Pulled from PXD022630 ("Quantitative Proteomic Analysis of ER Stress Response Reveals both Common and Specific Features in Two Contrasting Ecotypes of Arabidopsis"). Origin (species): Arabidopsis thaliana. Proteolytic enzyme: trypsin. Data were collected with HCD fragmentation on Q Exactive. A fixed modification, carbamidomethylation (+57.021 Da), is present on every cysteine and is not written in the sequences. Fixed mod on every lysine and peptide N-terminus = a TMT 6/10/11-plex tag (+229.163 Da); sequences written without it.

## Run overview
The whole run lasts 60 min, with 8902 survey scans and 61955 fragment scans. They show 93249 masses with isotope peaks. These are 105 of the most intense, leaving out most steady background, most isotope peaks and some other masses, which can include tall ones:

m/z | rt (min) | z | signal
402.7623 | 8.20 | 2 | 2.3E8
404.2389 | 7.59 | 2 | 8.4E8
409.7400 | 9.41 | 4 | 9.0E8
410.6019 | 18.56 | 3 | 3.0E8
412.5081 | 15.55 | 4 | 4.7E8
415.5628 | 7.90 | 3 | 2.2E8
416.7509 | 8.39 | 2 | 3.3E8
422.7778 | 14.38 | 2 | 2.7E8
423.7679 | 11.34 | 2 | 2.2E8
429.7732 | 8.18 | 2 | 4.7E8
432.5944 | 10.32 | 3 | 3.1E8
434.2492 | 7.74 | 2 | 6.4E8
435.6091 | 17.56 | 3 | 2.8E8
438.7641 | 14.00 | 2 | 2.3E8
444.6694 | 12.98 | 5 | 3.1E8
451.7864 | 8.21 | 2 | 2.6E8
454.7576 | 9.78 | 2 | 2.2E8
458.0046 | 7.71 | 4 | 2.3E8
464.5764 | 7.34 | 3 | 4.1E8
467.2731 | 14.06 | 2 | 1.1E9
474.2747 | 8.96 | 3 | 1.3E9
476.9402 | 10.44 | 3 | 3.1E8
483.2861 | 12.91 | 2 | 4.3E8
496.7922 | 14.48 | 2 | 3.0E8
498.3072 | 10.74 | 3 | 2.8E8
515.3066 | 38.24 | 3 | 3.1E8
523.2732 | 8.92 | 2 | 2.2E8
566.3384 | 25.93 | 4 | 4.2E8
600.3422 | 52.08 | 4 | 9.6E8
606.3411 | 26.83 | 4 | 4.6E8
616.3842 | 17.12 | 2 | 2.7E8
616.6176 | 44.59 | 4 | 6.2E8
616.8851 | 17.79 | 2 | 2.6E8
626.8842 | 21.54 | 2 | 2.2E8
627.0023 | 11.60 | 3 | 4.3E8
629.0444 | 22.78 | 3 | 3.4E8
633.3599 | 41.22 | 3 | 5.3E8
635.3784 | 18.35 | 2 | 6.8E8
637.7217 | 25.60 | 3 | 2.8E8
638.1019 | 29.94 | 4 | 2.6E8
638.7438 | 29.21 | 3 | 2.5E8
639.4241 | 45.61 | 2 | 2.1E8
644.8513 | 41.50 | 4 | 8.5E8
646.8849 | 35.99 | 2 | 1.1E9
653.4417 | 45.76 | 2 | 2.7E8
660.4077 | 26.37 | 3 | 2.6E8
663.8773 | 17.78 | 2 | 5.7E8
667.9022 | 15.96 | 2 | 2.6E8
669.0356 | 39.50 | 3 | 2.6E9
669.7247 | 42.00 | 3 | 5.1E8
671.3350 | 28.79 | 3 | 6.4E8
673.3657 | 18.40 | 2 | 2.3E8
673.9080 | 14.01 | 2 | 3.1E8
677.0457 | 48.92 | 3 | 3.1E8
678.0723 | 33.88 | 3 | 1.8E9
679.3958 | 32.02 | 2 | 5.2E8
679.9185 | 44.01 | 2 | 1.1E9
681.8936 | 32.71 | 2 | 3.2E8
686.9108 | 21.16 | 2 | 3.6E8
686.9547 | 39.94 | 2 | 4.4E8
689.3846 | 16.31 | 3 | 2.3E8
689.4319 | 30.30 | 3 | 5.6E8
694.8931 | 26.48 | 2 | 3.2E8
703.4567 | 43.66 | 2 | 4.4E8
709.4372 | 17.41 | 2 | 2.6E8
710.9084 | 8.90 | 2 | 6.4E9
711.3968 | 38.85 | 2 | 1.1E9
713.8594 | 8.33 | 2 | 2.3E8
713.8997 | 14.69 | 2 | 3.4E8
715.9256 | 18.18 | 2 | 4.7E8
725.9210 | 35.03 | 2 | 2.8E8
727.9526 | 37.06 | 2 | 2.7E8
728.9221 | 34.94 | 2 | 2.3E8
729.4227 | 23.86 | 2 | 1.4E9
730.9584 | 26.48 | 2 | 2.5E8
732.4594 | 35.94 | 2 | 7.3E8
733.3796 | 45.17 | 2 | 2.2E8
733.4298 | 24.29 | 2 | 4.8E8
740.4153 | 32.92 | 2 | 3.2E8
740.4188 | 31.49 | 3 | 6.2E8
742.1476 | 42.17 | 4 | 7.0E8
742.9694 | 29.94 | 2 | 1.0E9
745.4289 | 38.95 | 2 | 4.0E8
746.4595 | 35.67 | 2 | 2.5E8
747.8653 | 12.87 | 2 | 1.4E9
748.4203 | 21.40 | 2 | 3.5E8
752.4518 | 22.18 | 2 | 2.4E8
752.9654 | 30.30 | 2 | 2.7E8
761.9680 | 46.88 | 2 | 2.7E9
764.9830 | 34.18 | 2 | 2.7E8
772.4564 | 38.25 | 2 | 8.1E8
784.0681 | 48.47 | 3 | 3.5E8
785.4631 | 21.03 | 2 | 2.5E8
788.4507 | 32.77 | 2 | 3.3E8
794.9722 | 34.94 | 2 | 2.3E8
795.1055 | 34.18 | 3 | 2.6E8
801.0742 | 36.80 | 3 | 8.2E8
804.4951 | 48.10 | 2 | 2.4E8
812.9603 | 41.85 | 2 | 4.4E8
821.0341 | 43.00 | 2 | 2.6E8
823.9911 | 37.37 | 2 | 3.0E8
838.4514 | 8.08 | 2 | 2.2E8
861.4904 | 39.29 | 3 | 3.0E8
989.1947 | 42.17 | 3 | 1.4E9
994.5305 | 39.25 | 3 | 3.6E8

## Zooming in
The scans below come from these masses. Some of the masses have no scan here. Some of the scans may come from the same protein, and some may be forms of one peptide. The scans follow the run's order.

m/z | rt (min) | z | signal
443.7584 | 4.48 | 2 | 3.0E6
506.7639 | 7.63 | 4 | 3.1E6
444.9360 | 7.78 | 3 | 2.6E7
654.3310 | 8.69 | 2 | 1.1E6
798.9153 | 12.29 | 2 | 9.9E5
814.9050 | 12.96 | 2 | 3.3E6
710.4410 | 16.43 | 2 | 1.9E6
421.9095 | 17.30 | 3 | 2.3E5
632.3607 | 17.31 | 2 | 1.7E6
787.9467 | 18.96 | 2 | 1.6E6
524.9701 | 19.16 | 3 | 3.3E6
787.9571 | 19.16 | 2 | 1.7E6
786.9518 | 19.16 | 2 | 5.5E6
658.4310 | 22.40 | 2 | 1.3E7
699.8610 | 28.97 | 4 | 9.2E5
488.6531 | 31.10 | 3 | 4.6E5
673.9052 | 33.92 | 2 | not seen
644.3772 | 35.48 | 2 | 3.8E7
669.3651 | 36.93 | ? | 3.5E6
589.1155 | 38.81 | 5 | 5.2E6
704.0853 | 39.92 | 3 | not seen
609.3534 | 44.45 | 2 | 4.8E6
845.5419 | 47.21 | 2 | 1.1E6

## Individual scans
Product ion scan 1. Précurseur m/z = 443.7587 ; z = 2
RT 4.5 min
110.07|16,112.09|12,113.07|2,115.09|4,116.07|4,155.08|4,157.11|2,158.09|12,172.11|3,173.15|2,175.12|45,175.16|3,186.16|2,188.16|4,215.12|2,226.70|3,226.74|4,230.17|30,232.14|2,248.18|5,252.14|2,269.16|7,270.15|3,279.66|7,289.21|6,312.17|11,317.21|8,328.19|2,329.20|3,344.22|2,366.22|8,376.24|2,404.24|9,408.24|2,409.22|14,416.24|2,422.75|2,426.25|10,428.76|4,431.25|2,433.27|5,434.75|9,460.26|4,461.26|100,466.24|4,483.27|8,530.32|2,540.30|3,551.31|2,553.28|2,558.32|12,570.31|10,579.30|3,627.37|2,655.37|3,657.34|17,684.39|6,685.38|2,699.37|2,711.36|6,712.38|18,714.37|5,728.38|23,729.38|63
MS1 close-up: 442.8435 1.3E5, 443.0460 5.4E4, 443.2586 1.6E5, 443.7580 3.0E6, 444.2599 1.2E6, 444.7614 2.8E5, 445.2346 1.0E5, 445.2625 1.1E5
Interpreted peaks:
  175.12 y1
  232.14 y2
  329.20 y3
  426.25 y4
  483.27 y5
  570.31 y6
  317.21 b1
  404.24 b2
  461.26 b3
  558.32 b4
  655.37 b5
  157.11 y1-H2O
  158.09 y1-NH3
  215.12 y2-NH3
  312.17 y3-NH3
  408.24 y4-H2O
  409.22 y4-NH3
  466.24 y5-NH3
  553.28 y6-NH3
  540.30 b4-H2O
  289.21 a1
  433.27 a3
  530.32 a4
  627.37 a5
  434.75 precursor-H2O^2
  155.08 int. GP
  252.14 int. GPP
  112.09 Imm-R-NH3
  230.17 tag ion
Assignment: SSGPPGR
Estimated confidence: good, 90%
Other candidates: none in contention
Protein: Eukaryotic translation initiation factor 4B2 (EIF4B2, Q9SAD7)

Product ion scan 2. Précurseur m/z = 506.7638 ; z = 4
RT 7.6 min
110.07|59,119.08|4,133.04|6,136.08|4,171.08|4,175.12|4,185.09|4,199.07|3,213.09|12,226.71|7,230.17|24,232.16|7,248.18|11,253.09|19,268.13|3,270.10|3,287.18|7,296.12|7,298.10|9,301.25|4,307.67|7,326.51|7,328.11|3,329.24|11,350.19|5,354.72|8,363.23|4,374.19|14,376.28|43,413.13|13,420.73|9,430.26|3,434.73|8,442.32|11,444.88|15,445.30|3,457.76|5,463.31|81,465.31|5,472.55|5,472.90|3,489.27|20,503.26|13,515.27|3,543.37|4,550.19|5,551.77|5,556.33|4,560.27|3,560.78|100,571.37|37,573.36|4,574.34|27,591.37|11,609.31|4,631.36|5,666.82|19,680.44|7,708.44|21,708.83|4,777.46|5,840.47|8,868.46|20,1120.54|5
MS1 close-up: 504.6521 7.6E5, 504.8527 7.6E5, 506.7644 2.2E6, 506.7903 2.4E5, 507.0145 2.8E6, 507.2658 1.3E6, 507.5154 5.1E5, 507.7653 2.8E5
Interpreted peaks:
  376.28 y1
  463.31 y2
  232.16 y2^2
  591.37 y3
  329.24 b1
  442.32 b2
  571.37 b3
  354.72 b4^2
  868.46 b5
  434.73 b5^2
  503.26 b6^2
  1120.54 b7
  560.78 b7^2
  374.19 b7^3
  609.31 b8^2
  666.82 b9^2
  444.88 b9^3
  445.30 y2-H2O
  573.36 y3-H2O
  574.34 y3-NH3
  287.18 y3-H2O^2
  551.77 b7-H2O^2
  301.25 a1
  543.37 a3
  840.47 a5
  185.09 int. DP-CO
  213.09 int. DP
  253.09 int. HD
  270.10 int. HC-CO
  298.10 int. HC
  328.11 int. DPD
  413.13 int. CHD
  550.19 int. HCHD
  110.07 Imm-H
  133.04 Imm-C(cam)
  230.17 tag ion
Assignment: VLEHCHDPDTQSK
Estimated confidence: good, 90%
Other candidates: none in contention
Protein: Pumilio homolog 1 (APUM1, Q9ZW07) (or a close relative)

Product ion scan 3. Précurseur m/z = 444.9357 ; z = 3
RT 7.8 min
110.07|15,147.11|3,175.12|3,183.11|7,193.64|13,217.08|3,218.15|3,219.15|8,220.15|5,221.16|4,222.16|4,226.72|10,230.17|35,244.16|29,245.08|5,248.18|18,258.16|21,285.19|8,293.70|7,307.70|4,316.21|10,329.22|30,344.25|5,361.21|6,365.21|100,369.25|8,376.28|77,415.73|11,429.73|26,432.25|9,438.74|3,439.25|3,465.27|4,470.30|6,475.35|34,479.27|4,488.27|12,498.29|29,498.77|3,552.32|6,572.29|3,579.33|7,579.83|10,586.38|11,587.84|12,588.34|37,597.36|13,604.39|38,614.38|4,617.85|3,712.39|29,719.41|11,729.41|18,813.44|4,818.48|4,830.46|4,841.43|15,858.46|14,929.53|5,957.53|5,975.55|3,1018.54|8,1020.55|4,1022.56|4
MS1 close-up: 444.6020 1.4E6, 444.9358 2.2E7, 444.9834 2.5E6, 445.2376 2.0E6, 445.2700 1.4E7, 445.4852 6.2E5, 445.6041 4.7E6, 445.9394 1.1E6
Interpreted peaks:
  376.28 y1
  475.35 y2
  604.39 y3
  719.41 y4
  818.48 y5
  193.64 b1^2
  258.16 b2^2
  614.38 b3
  307.70 b3^2
  729.41 b4
  365.21 b4^2
  858.46 b5
  429.73 b5^2
  479.27 b6^2
  586.38 y3-H2O
  929.53 y6-H2O
  498.29 b2-NH3
  597.36 b3-NH3
  712.39 b4-NH3
  841.43 b5-NH3
  830.46 a5
  217.08 int. DE-CO
  245.08 int. DE
  230.17 tag ion
Assignment: REVDEVK
Estimated confidence: good, 90%
Other candidates: none in contention
Protein: Coatomer subunit alpha-2 (At2g21390, Q9SJT9) (or a close relative)

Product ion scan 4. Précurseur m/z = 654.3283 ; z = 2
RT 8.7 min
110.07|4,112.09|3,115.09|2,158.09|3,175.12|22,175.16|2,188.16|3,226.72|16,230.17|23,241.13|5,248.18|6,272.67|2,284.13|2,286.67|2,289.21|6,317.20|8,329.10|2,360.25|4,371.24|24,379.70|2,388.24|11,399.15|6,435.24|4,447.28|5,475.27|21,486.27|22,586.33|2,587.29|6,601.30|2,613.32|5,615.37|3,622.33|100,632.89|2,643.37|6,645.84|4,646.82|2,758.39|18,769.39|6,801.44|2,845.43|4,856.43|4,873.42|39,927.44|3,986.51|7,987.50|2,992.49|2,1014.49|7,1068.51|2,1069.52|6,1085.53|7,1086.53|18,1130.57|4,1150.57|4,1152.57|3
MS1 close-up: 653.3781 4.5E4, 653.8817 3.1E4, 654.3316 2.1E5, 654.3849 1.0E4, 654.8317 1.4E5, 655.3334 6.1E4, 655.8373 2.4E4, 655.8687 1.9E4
Interpreted peaks:
  175.12 y1
  435.24 y3
  317.20 b1
  388.24 b2
  475.27 b3
  643.37 b5
  758.39 b6
  873.42 b7
  986.51 b8
  158.09 y1-NH3
  371.24 y3-CH4SO
  486.27 y4-CH4SO
  601.30 y5-CH4SO
  769.39 y7-CH4SO
  856.43 y8-CH4SO
  289.21 a1
  360.25 a2
  447.28 a3
  615.37 a5
  845.43 a7
  622.33 precursor-CH4SO^2
  284.13 int. PAD
  399.15 int. PADD
  112.09 Imm-R-NH3
  230.17 tag ion
  987.50 b8 13C
Assignment: SASPADDLM[+15.9949]R
Estimated confidence: good, 90%
Other candidates: none in contention
Protein: Coatomer subunit alpha-2 (At2g21390, Q9SJT9)

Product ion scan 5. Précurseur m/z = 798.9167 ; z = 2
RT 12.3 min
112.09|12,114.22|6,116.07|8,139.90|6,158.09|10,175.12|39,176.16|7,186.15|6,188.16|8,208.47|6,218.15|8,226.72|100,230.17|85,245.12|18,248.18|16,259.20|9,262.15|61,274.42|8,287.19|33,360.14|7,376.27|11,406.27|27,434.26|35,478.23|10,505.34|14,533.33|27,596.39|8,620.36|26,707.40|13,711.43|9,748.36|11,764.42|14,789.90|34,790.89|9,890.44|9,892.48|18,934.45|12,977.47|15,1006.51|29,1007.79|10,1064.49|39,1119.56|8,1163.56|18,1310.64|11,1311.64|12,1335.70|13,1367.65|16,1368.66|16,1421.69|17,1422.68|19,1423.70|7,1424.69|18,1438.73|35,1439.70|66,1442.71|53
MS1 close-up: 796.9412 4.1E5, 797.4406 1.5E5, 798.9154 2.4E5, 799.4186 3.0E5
Interpreted peaks:
  175.12 y1
  262.15 y2
  478.23 y4
  890.44 y8
  977.47 y9
  1064.49 y10
  1163.56 y11
  1310.64 y12
  287.19 b1
  434.26 b2
  533.33 b3
  620.36 b4
  707.40 b5
  764.42 b6
  892.48 b7
  1006.51 b8
  1335.70 b11
  1422.68 b12
  158.09 y1-NH3
  245.12 y2-NH3
  259.20 a1
  406.27 a2
  505.34 a3
  789.90 precursor-H2O^2
  112.09 Imm-R-NH3
  230.17 tag ion
  1311.64 y12 13C
  1423.70 b12 13C
Assignment: GFVSSGQNLSESR
Estimated confidence: firm, 99%
Other candidates: none in contention
Protein: Pumilio homolog 1 (APUM1, Q9ZW07)

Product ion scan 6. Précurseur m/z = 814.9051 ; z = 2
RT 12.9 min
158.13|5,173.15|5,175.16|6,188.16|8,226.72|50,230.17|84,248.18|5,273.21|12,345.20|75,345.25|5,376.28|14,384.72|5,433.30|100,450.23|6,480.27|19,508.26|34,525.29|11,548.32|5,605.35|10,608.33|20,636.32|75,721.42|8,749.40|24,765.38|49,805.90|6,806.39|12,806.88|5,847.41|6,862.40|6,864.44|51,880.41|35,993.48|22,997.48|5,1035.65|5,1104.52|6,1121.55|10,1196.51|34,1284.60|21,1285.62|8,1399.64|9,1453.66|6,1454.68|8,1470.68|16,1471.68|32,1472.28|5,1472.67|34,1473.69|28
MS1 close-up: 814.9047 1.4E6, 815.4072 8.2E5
Interpreted peaks:
  376.28 y1
  433.30 y2
  548.32 y3
  605.35 y4
  765.38 y5
  880.41 y6
  993.48 y7
  1121.55 y8
  1284.60 y9
  345.20 b1
  508.26 b2
  636.32 b3
  749.40 b4
  864.44 b5
  1196.51 b8
  862.40 y6-H2O
  1104.52 y8-NH3
  847.41 b5-NH3
  480.27 a2
  608.33 a3
  721.42 a4
  805.90 precursor-H2O^2
  806.39 precursor-NH3^2
  230.17 tag ion
  806.88 precursor-NH3^2 13C
  1285.62 y9 13C
Assignment: DYQIDCGDGK
Estimated confidence: good, 90%
Other candidates: none in contention
Protein: Putative serine protease-like protein (Q8RWB6)

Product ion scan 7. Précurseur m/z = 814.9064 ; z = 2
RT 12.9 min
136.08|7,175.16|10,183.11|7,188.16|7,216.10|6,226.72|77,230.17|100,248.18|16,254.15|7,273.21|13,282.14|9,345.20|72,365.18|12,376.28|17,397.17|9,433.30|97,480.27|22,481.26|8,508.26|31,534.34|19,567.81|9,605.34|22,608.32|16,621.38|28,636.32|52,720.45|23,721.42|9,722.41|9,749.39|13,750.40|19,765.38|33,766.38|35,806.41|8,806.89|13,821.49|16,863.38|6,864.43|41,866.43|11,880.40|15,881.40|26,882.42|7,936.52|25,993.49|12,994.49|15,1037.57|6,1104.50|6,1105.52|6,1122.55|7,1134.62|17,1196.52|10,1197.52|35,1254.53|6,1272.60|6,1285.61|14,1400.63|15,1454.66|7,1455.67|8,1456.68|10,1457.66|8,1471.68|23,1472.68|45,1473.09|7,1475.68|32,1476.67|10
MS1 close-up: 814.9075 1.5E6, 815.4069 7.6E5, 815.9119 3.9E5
Same precursor as scan 6 and at about the same time. Recurring here: scan 6's b5, b8, y1, y2, y4, y5, y6 and y7.
Interpreted peaks:
  376.28 y1
  433.30 y2
  605.34 y4
  765.38 y5
  880.40 y6
  993.49 y7
  345.20 b1
  508.26 b2
  636.32 b3
  749.39 b4
  864.43 b5
  1196.52 b8
  863.38 y6-NH3
  1104.50 y8-NH3
  480.27 a2
  608.32 a3
  806.41 precursor-NH3^2
  136.08 Imm-Y
  230.17 tag ion
  994.49 y7 13C
  1105.52 y8-NH3 13C
Assignment: DYQIDCGDGK
Estimated confidence: good, 90%
Other candidates: none in contention
Protein: Putative serine protease-like protein (Q8RWB6)

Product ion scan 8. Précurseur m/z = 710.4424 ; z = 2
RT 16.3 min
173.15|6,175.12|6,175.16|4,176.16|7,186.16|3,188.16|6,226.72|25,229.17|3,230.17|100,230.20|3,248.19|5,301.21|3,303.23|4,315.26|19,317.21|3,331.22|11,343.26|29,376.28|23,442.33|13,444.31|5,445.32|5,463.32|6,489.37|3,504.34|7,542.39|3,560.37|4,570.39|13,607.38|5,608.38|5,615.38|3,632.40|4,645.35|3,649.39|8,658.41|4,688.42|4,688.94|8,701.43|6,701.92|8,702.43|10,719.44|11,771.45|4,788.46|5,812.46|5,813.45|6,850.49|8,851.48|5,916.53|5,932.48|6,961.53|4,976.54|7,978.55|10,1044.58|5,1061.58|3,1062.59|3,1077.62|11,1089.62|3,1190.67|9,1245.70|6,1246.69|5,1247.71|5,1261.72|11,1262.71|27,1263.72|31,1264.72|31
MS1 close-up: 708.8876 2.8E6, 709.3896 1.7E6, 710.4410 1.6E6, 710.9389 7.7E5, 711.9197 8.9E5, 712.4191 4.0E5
Interpreted peaks:
  376.28 y1
  504.34 y2
  632.40 y3
  719.44 y4
  850.49 y5
  978.55 y6
  1077.62 y7
  343.26 b1
  442.33 b2
  570.39 b3
  701.43 b4
  788.46 b5
  916.53 b6
  1044.58 b7
  615.38 y3-NH3
  315.26 a1
  542.39 a3
  701.92 precursor-NH3^2
  230.17 tag ion
  702.43 precursor-NH3^2 13C
  851.48 y5 13C
Assignment: IVQMSQQK
Estimated confidence: good, 90%
Other candidates: none in contention
Protein: Pumilio homolog 1 (APUM1, Q9ZW07) (or a close relative)

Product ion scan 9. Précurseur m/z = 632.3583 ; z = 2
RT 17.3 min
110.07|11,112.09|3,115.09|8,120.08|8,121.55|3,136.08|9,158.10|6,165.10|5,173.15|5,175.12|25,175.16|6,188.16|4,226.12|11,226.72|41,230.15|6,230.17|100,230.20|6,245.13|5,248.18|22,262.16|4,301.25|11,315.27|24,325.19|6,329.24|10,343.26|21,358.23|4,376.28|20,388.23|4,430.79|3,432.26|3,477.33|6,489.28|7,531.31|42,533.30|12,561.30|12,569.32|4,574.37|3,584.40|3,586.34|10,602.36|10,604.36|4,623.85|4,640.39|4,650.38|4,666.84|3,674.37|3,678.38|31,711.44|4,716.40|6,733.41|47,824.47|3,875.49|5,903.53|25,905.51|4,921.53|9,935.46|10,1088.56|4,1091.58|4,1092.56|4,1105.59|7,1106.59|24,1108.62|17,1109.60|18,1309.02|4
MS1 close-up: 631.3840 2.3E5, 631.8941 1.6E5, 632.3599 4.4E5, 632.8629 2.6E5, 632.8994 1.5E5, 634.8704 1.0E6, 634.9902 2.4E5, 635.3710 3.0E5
Interpreted peaks:
  175.12 y1
  262.16 y2
  489.28 y4
  586.34 y5
  733.41 y6
  935.46 y8
  329.24 b1
  531.31 b3
  678.38 b4
  158.10 y1-NH3
  245.13 y2-NH3
  569.32 y5-NH3
  716.40 y6-NH3
  301.25 a1
  650.38 a4
  623.85 precursor-NH3^2
  325.19 int. PQV
  112.09 Imm-R-NH3
  120.08 Imm-F
  230.17 tag ion
Assignment: VSDFPQVSR
Estimated confidence: firm, 99%
Other candidates: none in contention
Protein: Eukaryotic translation initiation factor 4B2 (EIF4B2, Q9SAD7)

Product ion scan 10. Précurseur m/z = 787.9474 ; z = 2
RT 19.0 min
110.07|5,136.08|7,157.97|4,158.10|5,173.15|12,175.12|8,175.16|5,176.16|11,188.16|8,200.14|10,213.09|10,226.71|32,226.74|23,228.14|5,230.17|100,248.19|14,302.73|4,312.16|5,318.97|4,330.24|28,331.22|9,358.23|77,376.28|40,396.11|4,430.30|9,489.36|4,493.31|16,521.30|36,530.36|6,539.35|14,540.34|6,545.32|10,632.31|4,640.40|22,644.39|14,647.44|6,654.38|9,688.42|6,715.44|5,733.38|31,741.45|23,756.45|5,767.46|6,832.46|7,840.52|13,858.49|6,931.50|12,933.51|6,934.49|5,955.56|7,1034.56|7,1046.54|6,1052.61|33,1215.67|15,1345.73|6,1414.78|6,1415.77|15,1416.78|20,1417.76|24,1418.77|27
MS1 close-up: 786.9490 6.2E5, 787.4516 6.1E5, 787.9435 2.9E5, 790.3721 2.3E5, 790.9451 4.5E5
Interpreted peaks:
  376.28 y1
  539.35 y2
  640.40 y3
  741.45 y4
  840.52 y5
  955.56 y6
  1052.61 y7
  1215.67 y8
  358.23 b1
  521.30 b2
  733.38 b4
  832.46 b5
  933.51 b6
  1034.56 b7
  330.24 a1
  493.31 a2
  213.09 int. PD
  312.16 int. PDV
  136.08 Imm-Y
  230.17 tag ion
Assignment: QYPDVTTYK picked at isotope +2
Estimated confidence: firm, 99%
Other candidates: none in contention
Protein: Thioredoxin O1, mitochondrial (At2g35010, O64764)

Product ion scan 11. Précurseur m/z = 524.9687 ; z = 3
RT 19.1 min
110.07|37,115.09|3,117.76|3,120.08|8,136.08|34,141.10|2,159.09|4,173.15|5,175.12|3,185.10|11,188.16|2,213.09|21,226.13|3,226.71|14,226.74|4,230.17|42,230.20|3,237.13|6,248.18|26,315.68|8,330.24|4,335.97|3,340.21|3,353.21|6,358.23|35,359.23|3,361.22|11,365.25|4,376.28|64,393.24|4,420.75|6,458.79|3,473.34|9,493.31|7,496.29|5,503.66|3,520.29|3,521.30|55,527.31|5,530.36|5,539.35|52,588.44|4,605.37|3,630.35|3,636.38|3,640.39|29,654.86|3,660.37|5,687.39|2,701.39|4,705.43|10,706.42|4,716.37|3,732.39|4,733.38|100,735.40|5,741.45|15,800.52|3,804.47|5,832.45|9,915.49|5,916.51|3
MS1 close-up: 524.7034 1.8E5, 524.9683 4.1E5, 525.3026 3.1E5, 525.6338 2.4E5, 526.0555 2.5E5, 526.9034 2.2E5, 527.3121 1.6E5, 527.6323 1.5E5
Interpreted peaks:
  376.28 y1
  539.35 y2
  640.39 y3
  741.45 y4
  358.23 b1
  521.30 b2
  733.38 b4
  832.45 b5
  915.49 b6-H2O
  330.24 a1
  493.31 a2
  185.10 int. PD-CO
  213.09 int. PD
  136.08 Imm-Y
  230.17 tag ion
  359.23 b1 13C
Assignment: QYPDVTTYK
Estimated confidence: firm, 99%
Other candidates: none in contention
Protein: Thioredoxin O1, mitochondrial (At2g35010, O64764)

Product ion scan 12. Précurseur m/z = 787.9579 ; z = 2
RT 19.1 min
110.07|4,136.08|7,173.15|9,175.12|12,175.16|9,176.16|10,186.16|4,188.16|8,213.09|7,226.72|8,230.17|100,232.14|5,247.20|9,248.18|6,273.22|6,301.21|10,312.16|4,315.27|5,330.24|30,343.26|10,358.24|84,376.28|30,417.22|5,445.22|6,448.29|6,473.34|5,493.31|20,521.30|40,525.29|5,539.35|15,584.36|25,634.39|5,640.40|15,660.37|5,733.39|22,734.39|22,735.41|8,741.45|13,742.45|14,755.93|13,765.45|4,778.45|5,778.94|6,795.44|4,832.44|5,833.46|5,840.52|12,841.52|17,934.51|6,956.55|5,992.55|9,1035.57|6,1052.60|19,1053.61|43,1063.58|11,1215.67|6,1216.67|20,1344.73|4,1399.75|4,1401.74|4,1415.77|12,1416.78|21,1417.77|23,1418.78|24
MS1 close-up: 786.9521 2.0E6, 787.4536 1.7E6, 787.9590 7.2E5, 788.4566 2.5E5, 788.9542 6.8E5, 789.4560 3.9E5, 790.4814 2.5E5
Interpreted peaks:
  376.28 y1
  539.35 y2
  640.40 y3
  741.45 y4
  840.52 y5
  1052.60 y7
  1215.67 y8
  358.24 b1
  521.30 b2
  733.39 b4
  1035.57 y7-NH3
  330.24 a1
  493.31 a2
  312.16 int. PDV
  136.08 Imm-Y
  230.17 tag ion
  734.39 b4 13C
  742.45 y4 13C
  841.52 y5 13C
  1053.61 y7 13C
  1216.67 y8 13C
Assignment: QYPDVTTYK picked at isotope +2
Estimated confidence: firm, 99%
Other candidates: none in contention
Protein: Thioredoxin O1, mitochondrial (At2g35010, O64764)

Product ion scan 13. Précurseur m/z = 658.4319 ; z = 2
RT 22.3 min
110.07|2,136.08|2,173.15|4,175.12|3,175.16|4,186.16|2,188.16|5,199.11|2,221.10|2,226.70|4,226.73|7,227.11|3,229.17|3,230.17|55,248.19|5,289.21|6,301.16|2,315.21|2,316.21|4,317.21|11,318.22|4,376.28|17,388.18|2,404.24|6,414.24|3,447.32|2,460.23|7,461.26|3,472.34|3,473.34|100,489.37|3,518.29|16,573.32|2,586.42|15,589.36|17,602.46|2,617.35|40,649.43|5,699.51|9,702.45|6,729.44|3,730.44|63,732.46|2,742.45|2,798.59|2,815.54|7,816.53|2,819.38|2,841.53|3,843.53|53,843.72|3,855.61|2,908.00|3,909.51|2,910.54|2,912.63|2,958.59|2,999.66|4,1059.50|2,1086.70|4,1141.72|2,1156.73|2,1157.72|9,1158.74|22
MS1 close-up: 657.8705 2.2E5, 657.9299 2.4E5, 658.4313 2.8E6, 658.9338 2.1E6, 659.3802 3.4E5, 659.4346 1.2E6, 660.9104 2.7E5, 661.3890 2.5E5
Interpreted peaks:
  376.28 y1
  473.34 y2
  586.42 y3
  699.51 y4
  855.61 y6
  912.63 y7
  999.66 y8
  317.21 b1
  404.24 b2
  461.26 b3
  518.29 b4
  617.35 b5
  730.44 b6
  843.53 b7
  289.21 a1
  589.36 a5
  702.45 a6
  815.54 a7
  649.43 precursor-H2O^2
  301.16 int. SGGV
  230.17 tag ion
  318.22 b1 13C
  816.53 a7 13C
Assignment: SSGGVLLPK
Estimated confidence: firm, 99%
Other candidates: none in contention
Protein: 10 kDa chaperonin 2, chloroplastic (CPN10-2, O80504) (or a close relative)

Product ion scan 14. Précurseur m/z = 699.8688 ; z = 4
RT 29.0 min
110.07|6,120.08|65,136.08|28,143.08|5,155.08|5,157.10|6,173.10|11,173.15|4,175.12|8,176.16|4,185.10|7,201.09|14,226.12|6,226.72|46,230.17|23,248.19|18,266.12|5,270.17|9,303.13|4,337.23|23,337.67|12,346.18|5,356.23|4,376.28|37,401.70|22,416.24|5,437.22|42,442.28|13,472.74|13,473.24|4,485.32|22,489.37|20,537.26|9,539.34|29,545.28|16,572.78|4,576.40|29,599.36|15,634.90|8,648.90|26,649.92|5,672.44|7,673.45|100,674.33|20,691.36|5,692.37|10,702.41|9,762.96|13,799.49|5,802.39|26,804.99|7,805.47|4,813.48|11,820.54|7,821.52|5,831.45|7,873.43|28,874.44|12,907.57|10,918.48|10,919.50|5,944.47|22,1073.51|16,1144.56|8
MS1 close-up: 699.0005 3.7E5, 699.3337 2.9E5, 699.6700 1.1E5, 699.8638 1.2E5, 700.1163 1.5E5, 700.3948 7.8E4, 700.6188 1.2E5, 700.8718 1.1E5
Interpreted peaks:
  376.28 y1
  489.37 y2
  576.40 y3
  673.45 y4
  337.23 y4^2
  820.54 y5
  907.57 y6
  416.24 b2
  545.28 b3
  674.33 b4
  802.39 b5
  873.43 b6
  944.47 b7
  1073.51 b8
  1144.56 b9
  918.48 y16-NH3^2
  143.08 int. AA
  155.08 int. AT-H2O
  157.10 int. PS-CO
  173.10 int. AT
  185.10 int. PS
  201.09 int. AE
  303.13 int. SQS
  120.08 Imm-F
  230.17 tag ion
  874.44 b6 13C
Assignment: ADEEQAAEATATAADSQSFPSLK
Estimated confidence: firm, 99%
Other candidates: none in contention
Protein: Eukaryotic translation initiation factor 4B2 (EIF4B2, Q9SAD7)

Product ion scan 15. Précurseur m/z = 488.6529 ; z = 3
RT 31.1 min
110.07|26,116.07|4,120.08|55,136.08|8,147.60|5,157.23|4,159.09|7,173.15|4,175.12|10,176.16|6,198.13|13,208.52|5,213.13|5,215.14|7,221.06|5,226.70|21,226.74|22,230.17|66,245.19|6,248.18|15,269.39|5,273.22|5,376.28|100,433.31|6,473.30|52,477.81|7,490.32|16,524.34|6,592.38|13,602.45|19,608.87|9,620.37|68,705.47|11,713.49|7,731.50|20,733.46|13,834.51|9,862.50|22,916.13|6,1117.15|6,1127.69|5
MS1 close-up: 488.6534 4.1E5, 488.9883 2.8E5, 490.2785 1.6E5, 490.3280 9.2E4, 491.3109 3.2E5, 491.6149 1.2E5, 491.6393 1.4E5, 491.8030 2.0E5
Interpreted peaks: none
Assignment: unknown

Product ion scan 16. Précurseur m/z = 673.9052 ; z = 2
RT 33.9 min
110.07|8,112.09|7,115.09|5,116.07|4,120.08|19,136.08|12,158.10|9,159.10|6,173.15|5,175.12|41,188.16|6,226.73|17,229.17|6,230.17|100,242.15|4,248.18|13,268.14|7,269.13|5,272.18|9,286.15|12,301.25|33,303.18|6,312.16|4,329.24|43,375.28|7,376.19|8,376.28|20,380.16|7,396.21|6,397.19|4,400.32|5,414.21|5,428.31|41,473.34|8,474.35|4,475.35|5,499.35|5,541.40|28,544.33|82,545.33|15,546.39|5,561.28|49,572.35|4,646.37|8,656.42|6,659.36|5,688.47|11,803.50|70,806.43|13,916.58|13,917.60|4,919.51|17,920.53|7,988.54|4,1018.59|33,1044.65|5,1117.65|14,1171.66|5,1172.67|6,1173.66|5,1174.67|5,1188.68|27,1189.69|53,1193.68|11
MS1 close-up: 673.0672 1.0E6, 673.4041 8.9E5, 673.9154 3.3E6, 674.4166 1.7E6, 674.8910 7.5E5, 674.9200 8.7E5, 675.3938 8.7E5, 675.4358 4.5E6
Interpreted peaks:
  175.12 y1
  303.18 y2
  544.33 y4
  659.36 y5
  806.43 y6
  919.51 y7
  1018.59 y8
  329.24 b1
  428.31 b2
  541.40 b3
  688.47 b4
  803.50 b5
  916.58 b6
  1044.65 b7
  158.10 y1-NH3
  286.15 y2-NH3
  414.21 y3-NH3
  301.25 a1
  400.32 a2
  242.15 int. LQ
  376.19 int. IFD
  112.09 Imm-R-NH3
  120.08 Imm-F
  230.17 tag ion
  545.33 y4 13C
  917.60 b6 13C
Assignment: VVIFDLQQR
Estimated confidence: good, 90%
Other candidates: none in contention
Protein: Coatomer subunit alpha-2 (At2g21390, Q9SJT9) (or a close relative)

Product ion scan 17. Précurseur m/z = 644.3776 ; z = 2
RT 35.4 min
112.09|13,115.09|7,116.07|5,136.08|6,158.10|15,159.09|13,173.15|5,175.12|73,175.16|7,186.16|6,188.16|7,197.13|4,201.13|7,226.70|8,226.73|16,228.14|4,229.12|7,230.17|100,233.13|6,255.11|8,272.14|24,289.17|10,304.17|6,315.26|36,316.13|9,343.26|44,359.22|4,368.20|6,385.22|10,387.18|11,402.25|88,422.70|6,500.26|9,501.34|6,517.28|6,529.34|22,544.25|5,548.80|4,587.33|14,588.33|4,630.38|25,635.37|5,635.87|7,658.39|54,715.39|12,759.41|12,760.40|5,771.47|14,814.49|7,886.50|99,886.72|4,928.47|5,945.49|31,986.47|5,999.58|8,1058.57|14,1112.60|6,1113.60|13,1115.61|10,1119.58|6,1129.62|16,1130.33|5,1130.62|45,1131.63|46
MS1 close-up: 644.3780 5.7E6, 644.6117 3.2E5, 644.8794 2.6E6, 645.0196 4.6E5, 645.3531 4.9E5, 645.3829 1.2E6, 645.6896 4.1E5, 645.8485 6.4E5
Interpreted peaks:
  175.12 y1
  289.17 y2
  402.25 y3
  517.28 y4
  759.41 y6
  945.49 y7
  343.26 b1
  529.34 b2
  658.39 b3
  771.47 b4
  886.50 b5
  999.58 b6
  158.10 y1-NH3
  272.14 y2-NH3
  385.22 y3-NH3
  500.26 y4-NH3
  928.47 y7-NH3
  315.26 a1
  501.34 a2
  635.37 precursor-H2O^2
  635.87 precursor-NH3^2
  201.13 int. LD-CO
  228.14 int. LN
  229.12 int. LD
  316.13 int. WE
  544.25 int. WELD
  112.09 Imm-R-NH3
  159.09 Imm-W
  230.17 tag ion
  760.40 y6 13C
Assignment: LWELDLNR
Estimated confidence: firm, 99%
Other candidates: none in contention
Protein: Putative serine protease-like protein (Q8RWB6)

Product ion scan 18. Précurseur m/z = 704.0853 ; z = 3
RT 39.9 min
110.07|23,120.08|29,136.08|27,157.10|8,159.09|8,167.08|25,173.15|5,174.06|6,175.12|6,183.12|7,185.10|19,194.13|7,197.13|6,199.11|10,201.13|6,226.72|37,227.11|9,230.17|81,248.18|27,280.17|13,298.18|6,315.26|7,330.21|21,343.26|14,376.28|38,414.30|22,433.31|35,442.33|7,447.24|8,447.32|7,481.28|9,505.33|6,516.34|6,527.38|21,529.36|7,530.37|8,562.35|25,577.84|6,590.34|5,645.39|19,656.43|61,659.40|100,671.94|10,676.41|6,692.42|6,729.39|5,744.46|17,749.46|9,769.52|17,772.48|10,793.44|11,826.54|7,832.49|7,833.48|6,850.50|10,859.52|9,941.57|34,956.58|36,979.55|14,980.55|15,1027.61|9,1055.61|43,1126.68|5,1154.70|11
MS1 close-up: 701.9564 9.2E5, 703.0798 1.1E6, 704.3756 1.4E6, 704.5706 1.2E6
Interpreted peaks:
  376.28 y1
  433.31 y2
  562.35 y3
  659.40 y4
  330.21 y4^2
  772.48 y5
  859.52 y6
  956.58 y7
  343.26 b1
  414.30 b2
  527.38 b3
  656.43 b4
  769.52 b5
  826.54 b6
  941.57 b7
  1055.61 b8
  315.26 a1
  1027.61 a8
  157.10 int. PS-CO
  167.08 int. PS-H2O
  183.12 int. SL-H2O
  185.10 int. PS
  197.13 int. VP
  199.11 int. PE-CO
  201.13 int. SL
  227.11 int. PE
  280.17 int. PSL-H2O
  298.18 int. PSL
  230.17 tag ion
Assignment: LAIELGDNVPSLPEGK
Estimated confidence: firm, 99%
Other candidates: none in contention
Protein: Coatomer subunit alpha-2 (At2g21390, Q9SJT9)

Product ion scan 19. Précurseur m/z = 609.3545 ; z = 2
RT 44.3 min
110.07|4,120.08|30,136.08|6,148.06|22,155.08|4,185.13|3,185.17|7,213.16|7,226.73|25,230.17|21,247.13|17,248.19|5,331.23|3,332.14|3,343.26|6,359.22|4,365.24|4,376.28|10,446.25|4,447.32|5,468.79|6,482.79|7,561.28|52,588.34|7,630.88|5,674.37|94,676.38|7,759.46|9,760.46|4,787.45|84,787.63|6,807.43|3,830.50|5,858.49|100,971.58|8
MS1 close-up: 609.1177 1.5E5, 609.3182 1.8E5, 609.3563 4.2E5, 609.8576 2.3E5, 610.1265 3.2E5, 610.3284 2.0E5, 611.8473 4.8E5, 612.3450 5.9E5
Interpreted peaks:
  148.06 y1
  247.13 y2
  359.22 b1
  446.25 b2
  561.28 b3
  674.37 b4
  787.45 b5
  858.49 b6
  971.58 b7
  759.46 a5
  830.50 a6
  185.13 int. LA
  185.17 int. LV-CO
  213.16 int. LV
  230.17 tag ion
  760.46 a5 13C
Assignment: ESDLLALVE
Estimated confidence: firm, 99%
Other candidates: none in contention
Protein: 10 kDa chaperonin 2, chloroplastic (CPN10-2, O80504)

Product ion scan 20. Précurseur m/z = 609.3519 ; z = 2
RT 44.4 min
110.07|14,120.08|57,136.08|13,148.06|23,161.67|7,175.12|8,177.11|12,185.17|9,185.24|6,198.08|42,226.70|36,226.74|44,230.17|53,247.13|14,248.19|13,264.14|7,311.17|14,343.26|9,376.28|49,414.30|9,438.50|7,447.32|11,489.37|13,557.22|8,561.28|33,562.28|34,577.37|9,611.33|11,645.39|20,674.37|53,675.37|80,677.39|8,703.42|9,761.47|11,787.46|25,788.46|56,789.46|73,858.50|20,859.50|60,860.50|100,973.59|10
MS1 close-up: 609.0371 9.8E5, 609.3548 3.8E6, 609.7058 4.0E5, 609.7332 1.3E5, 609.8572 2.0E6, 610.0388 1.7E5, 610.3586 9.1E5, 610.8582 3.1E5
The same precursor as scan 19 and at about the same time. Shared peaks include that scan's b3, b4, b5, b6, y1 and y2.
Interpreted peaks:
  148.06 y1
  247.13 y2
  859.50 y8
  561.28 b3
  674.37 b4
  787.46 b5
  858.50 b6
  230.17 tag ion
Assignment: ESDLLALVE
Estimated confidence: firm, 99%
Other candidates: none in contention
Protein: 10 kDa chaperonin 2, chloroplastic (CPN10-2, O80504)

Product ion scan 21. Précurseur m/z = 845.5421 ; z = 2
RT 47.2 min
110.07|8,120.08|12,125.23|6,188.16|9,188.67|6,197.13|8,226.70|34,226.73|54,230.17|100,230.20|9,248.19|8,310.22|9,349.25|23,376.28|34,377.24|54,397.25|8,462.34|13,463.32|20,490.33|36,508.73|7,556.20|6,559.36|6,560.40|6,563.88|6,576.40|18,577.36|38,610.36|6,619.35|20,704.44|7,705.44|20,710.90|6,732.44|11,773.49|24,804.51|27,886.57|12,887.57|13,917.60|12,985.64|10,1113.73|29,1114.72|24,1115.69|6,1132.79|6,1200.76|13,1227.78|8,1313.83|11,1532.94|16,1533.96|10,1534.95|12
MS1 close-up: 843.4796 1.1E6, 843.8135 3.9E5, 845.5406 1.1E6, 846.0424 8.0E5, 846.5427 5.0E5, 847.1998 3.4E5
Interpreted peaks:
  376.28 y1
  463.32 y2
  576.40 y3
  705.44 y4
  804.51 y5
  917.60 y6
  1113.73 y8
  1200.76 y9
  1313.83 y10
  377.24 b1
  490.33 b2
  577.36 b3
  773.49 b5
  886.57 b6
  985.64 b7
  1227.78 b9
  559.36 b3-H2O
  349.25 a1
  462.34 a2
  197.13 int. PV
  310.22 int. PVI
  397.25 int. ISPV
  120.08 Imm-F
  230.17 tag ion
  887.57 b6 13C
Assignment: FISPVIVELSK
Estimated confidence: firm, 99%
Other candidates: none in contention
Protein: Thioredoxin O1, mitochondrial (At2g35010, O64764)

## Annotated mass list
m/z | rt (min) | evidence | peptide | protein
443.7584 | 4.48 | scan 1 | SSGPPGR | EIF4B2
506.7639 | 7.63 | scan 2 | VLEHCHDPDTQSK | APUM1 (or a close relative)
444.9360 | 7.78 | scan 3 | REVDEVK | At2g21390 (or a close relative)
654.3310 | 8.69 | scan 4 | SASPADDLM[+15.9949]R | At2g21390
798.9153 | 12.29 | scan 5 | GFVSSGQNLSESR | APUM1
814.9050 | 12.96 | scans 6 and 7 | DYQIDCGDGK | Putative serine protease-like protein (Q8RWB6)
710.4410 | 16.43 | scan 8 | IVQMSQQK | APUM1 (or a close relative)
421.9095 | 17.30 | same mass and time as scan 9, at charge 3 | VSDFPQVSR | EIF4B2
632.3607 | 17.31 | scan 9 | VSDFPQVSR | EIF4B2
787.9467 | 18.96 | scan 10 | QYPDVTTYK picked at isotope +2 | At2g35010
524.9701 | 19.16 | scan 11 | QYPDVTTYK | At2g35010
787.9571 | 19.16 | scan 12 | QYPDVTTYK picked at isotope +2 | At2g35010
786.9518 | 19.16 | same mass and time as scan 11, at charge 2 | QYPDVTTYK | At2g35010
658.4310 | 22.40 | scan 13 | SSGGVLLPK | CPN10-2 (or a close relative)
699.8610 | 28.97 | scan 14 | ADEEQAAEATATAADSQSFPSLK | EIF4B2
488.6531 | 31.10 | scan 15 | not assigned | -
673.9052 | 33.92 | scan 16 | VVIFDLQQR | At2g21390 (or a close relative)
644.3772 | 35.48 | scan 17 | LWELDLNR | Putative serine protease-like protein (Q8RWB6)
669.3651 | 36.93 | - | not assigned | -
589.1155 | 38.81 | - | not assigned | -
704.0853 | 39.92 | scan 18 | LAIELGDNVPSLPEGK | At2g21390
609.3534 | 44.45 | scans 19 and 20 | ESDLLALVE | CPN10-2
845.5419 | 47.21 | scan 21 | FISPVIVELSK | At2g35010

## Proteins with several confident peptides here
- Scans 1, 9 and 14: 3 peptides of Eukaryotic translation initiation factor 4B2 (EIF4B2, Q9SAD7). These scans cover residues 18-40, 109-115 and 151-159 of its 549 residues.
- Scans 2, 5 and 8: 3 peptides of Pumilio homolog 1 (APUM1, Q9ZW07). These scans cover residues 449-461, 795-807 and 852-859 of its 968 residues. 2 of the peptides could also come from a close relative.
- Scans 3, 4, 16 and 18: 4 peptides of Coatomer subunit alpha-2 (At2g21390, Q9SJT9). These scans cover residues 171-180, 474-482, 776-791 and 1042-1048 of its 1218 residues. 2 of the peptides could also come from a close relative.
- Scans 6, 7 and 17: 2 peptides of Putative serine protease-like protein (Q8RWB6). These scans cover residues 174-181 and 187-196 of its 434 residues.
- Scans 10, 11, 12 and 21: 2 peptides of Thioredoxin O1, mitochondrial (At2g35010, O64764). These scans cover residues 123-142 of its 194 residues.
- Scans 13, 19 and 20: 2 peptides of 10 kDa chaperonin 2, chloroplastic (CPN10-2, O80504). These scans cover residues 70-78 and 131-139 of its 139 residues. 1 of the peptides could also come from a close relative.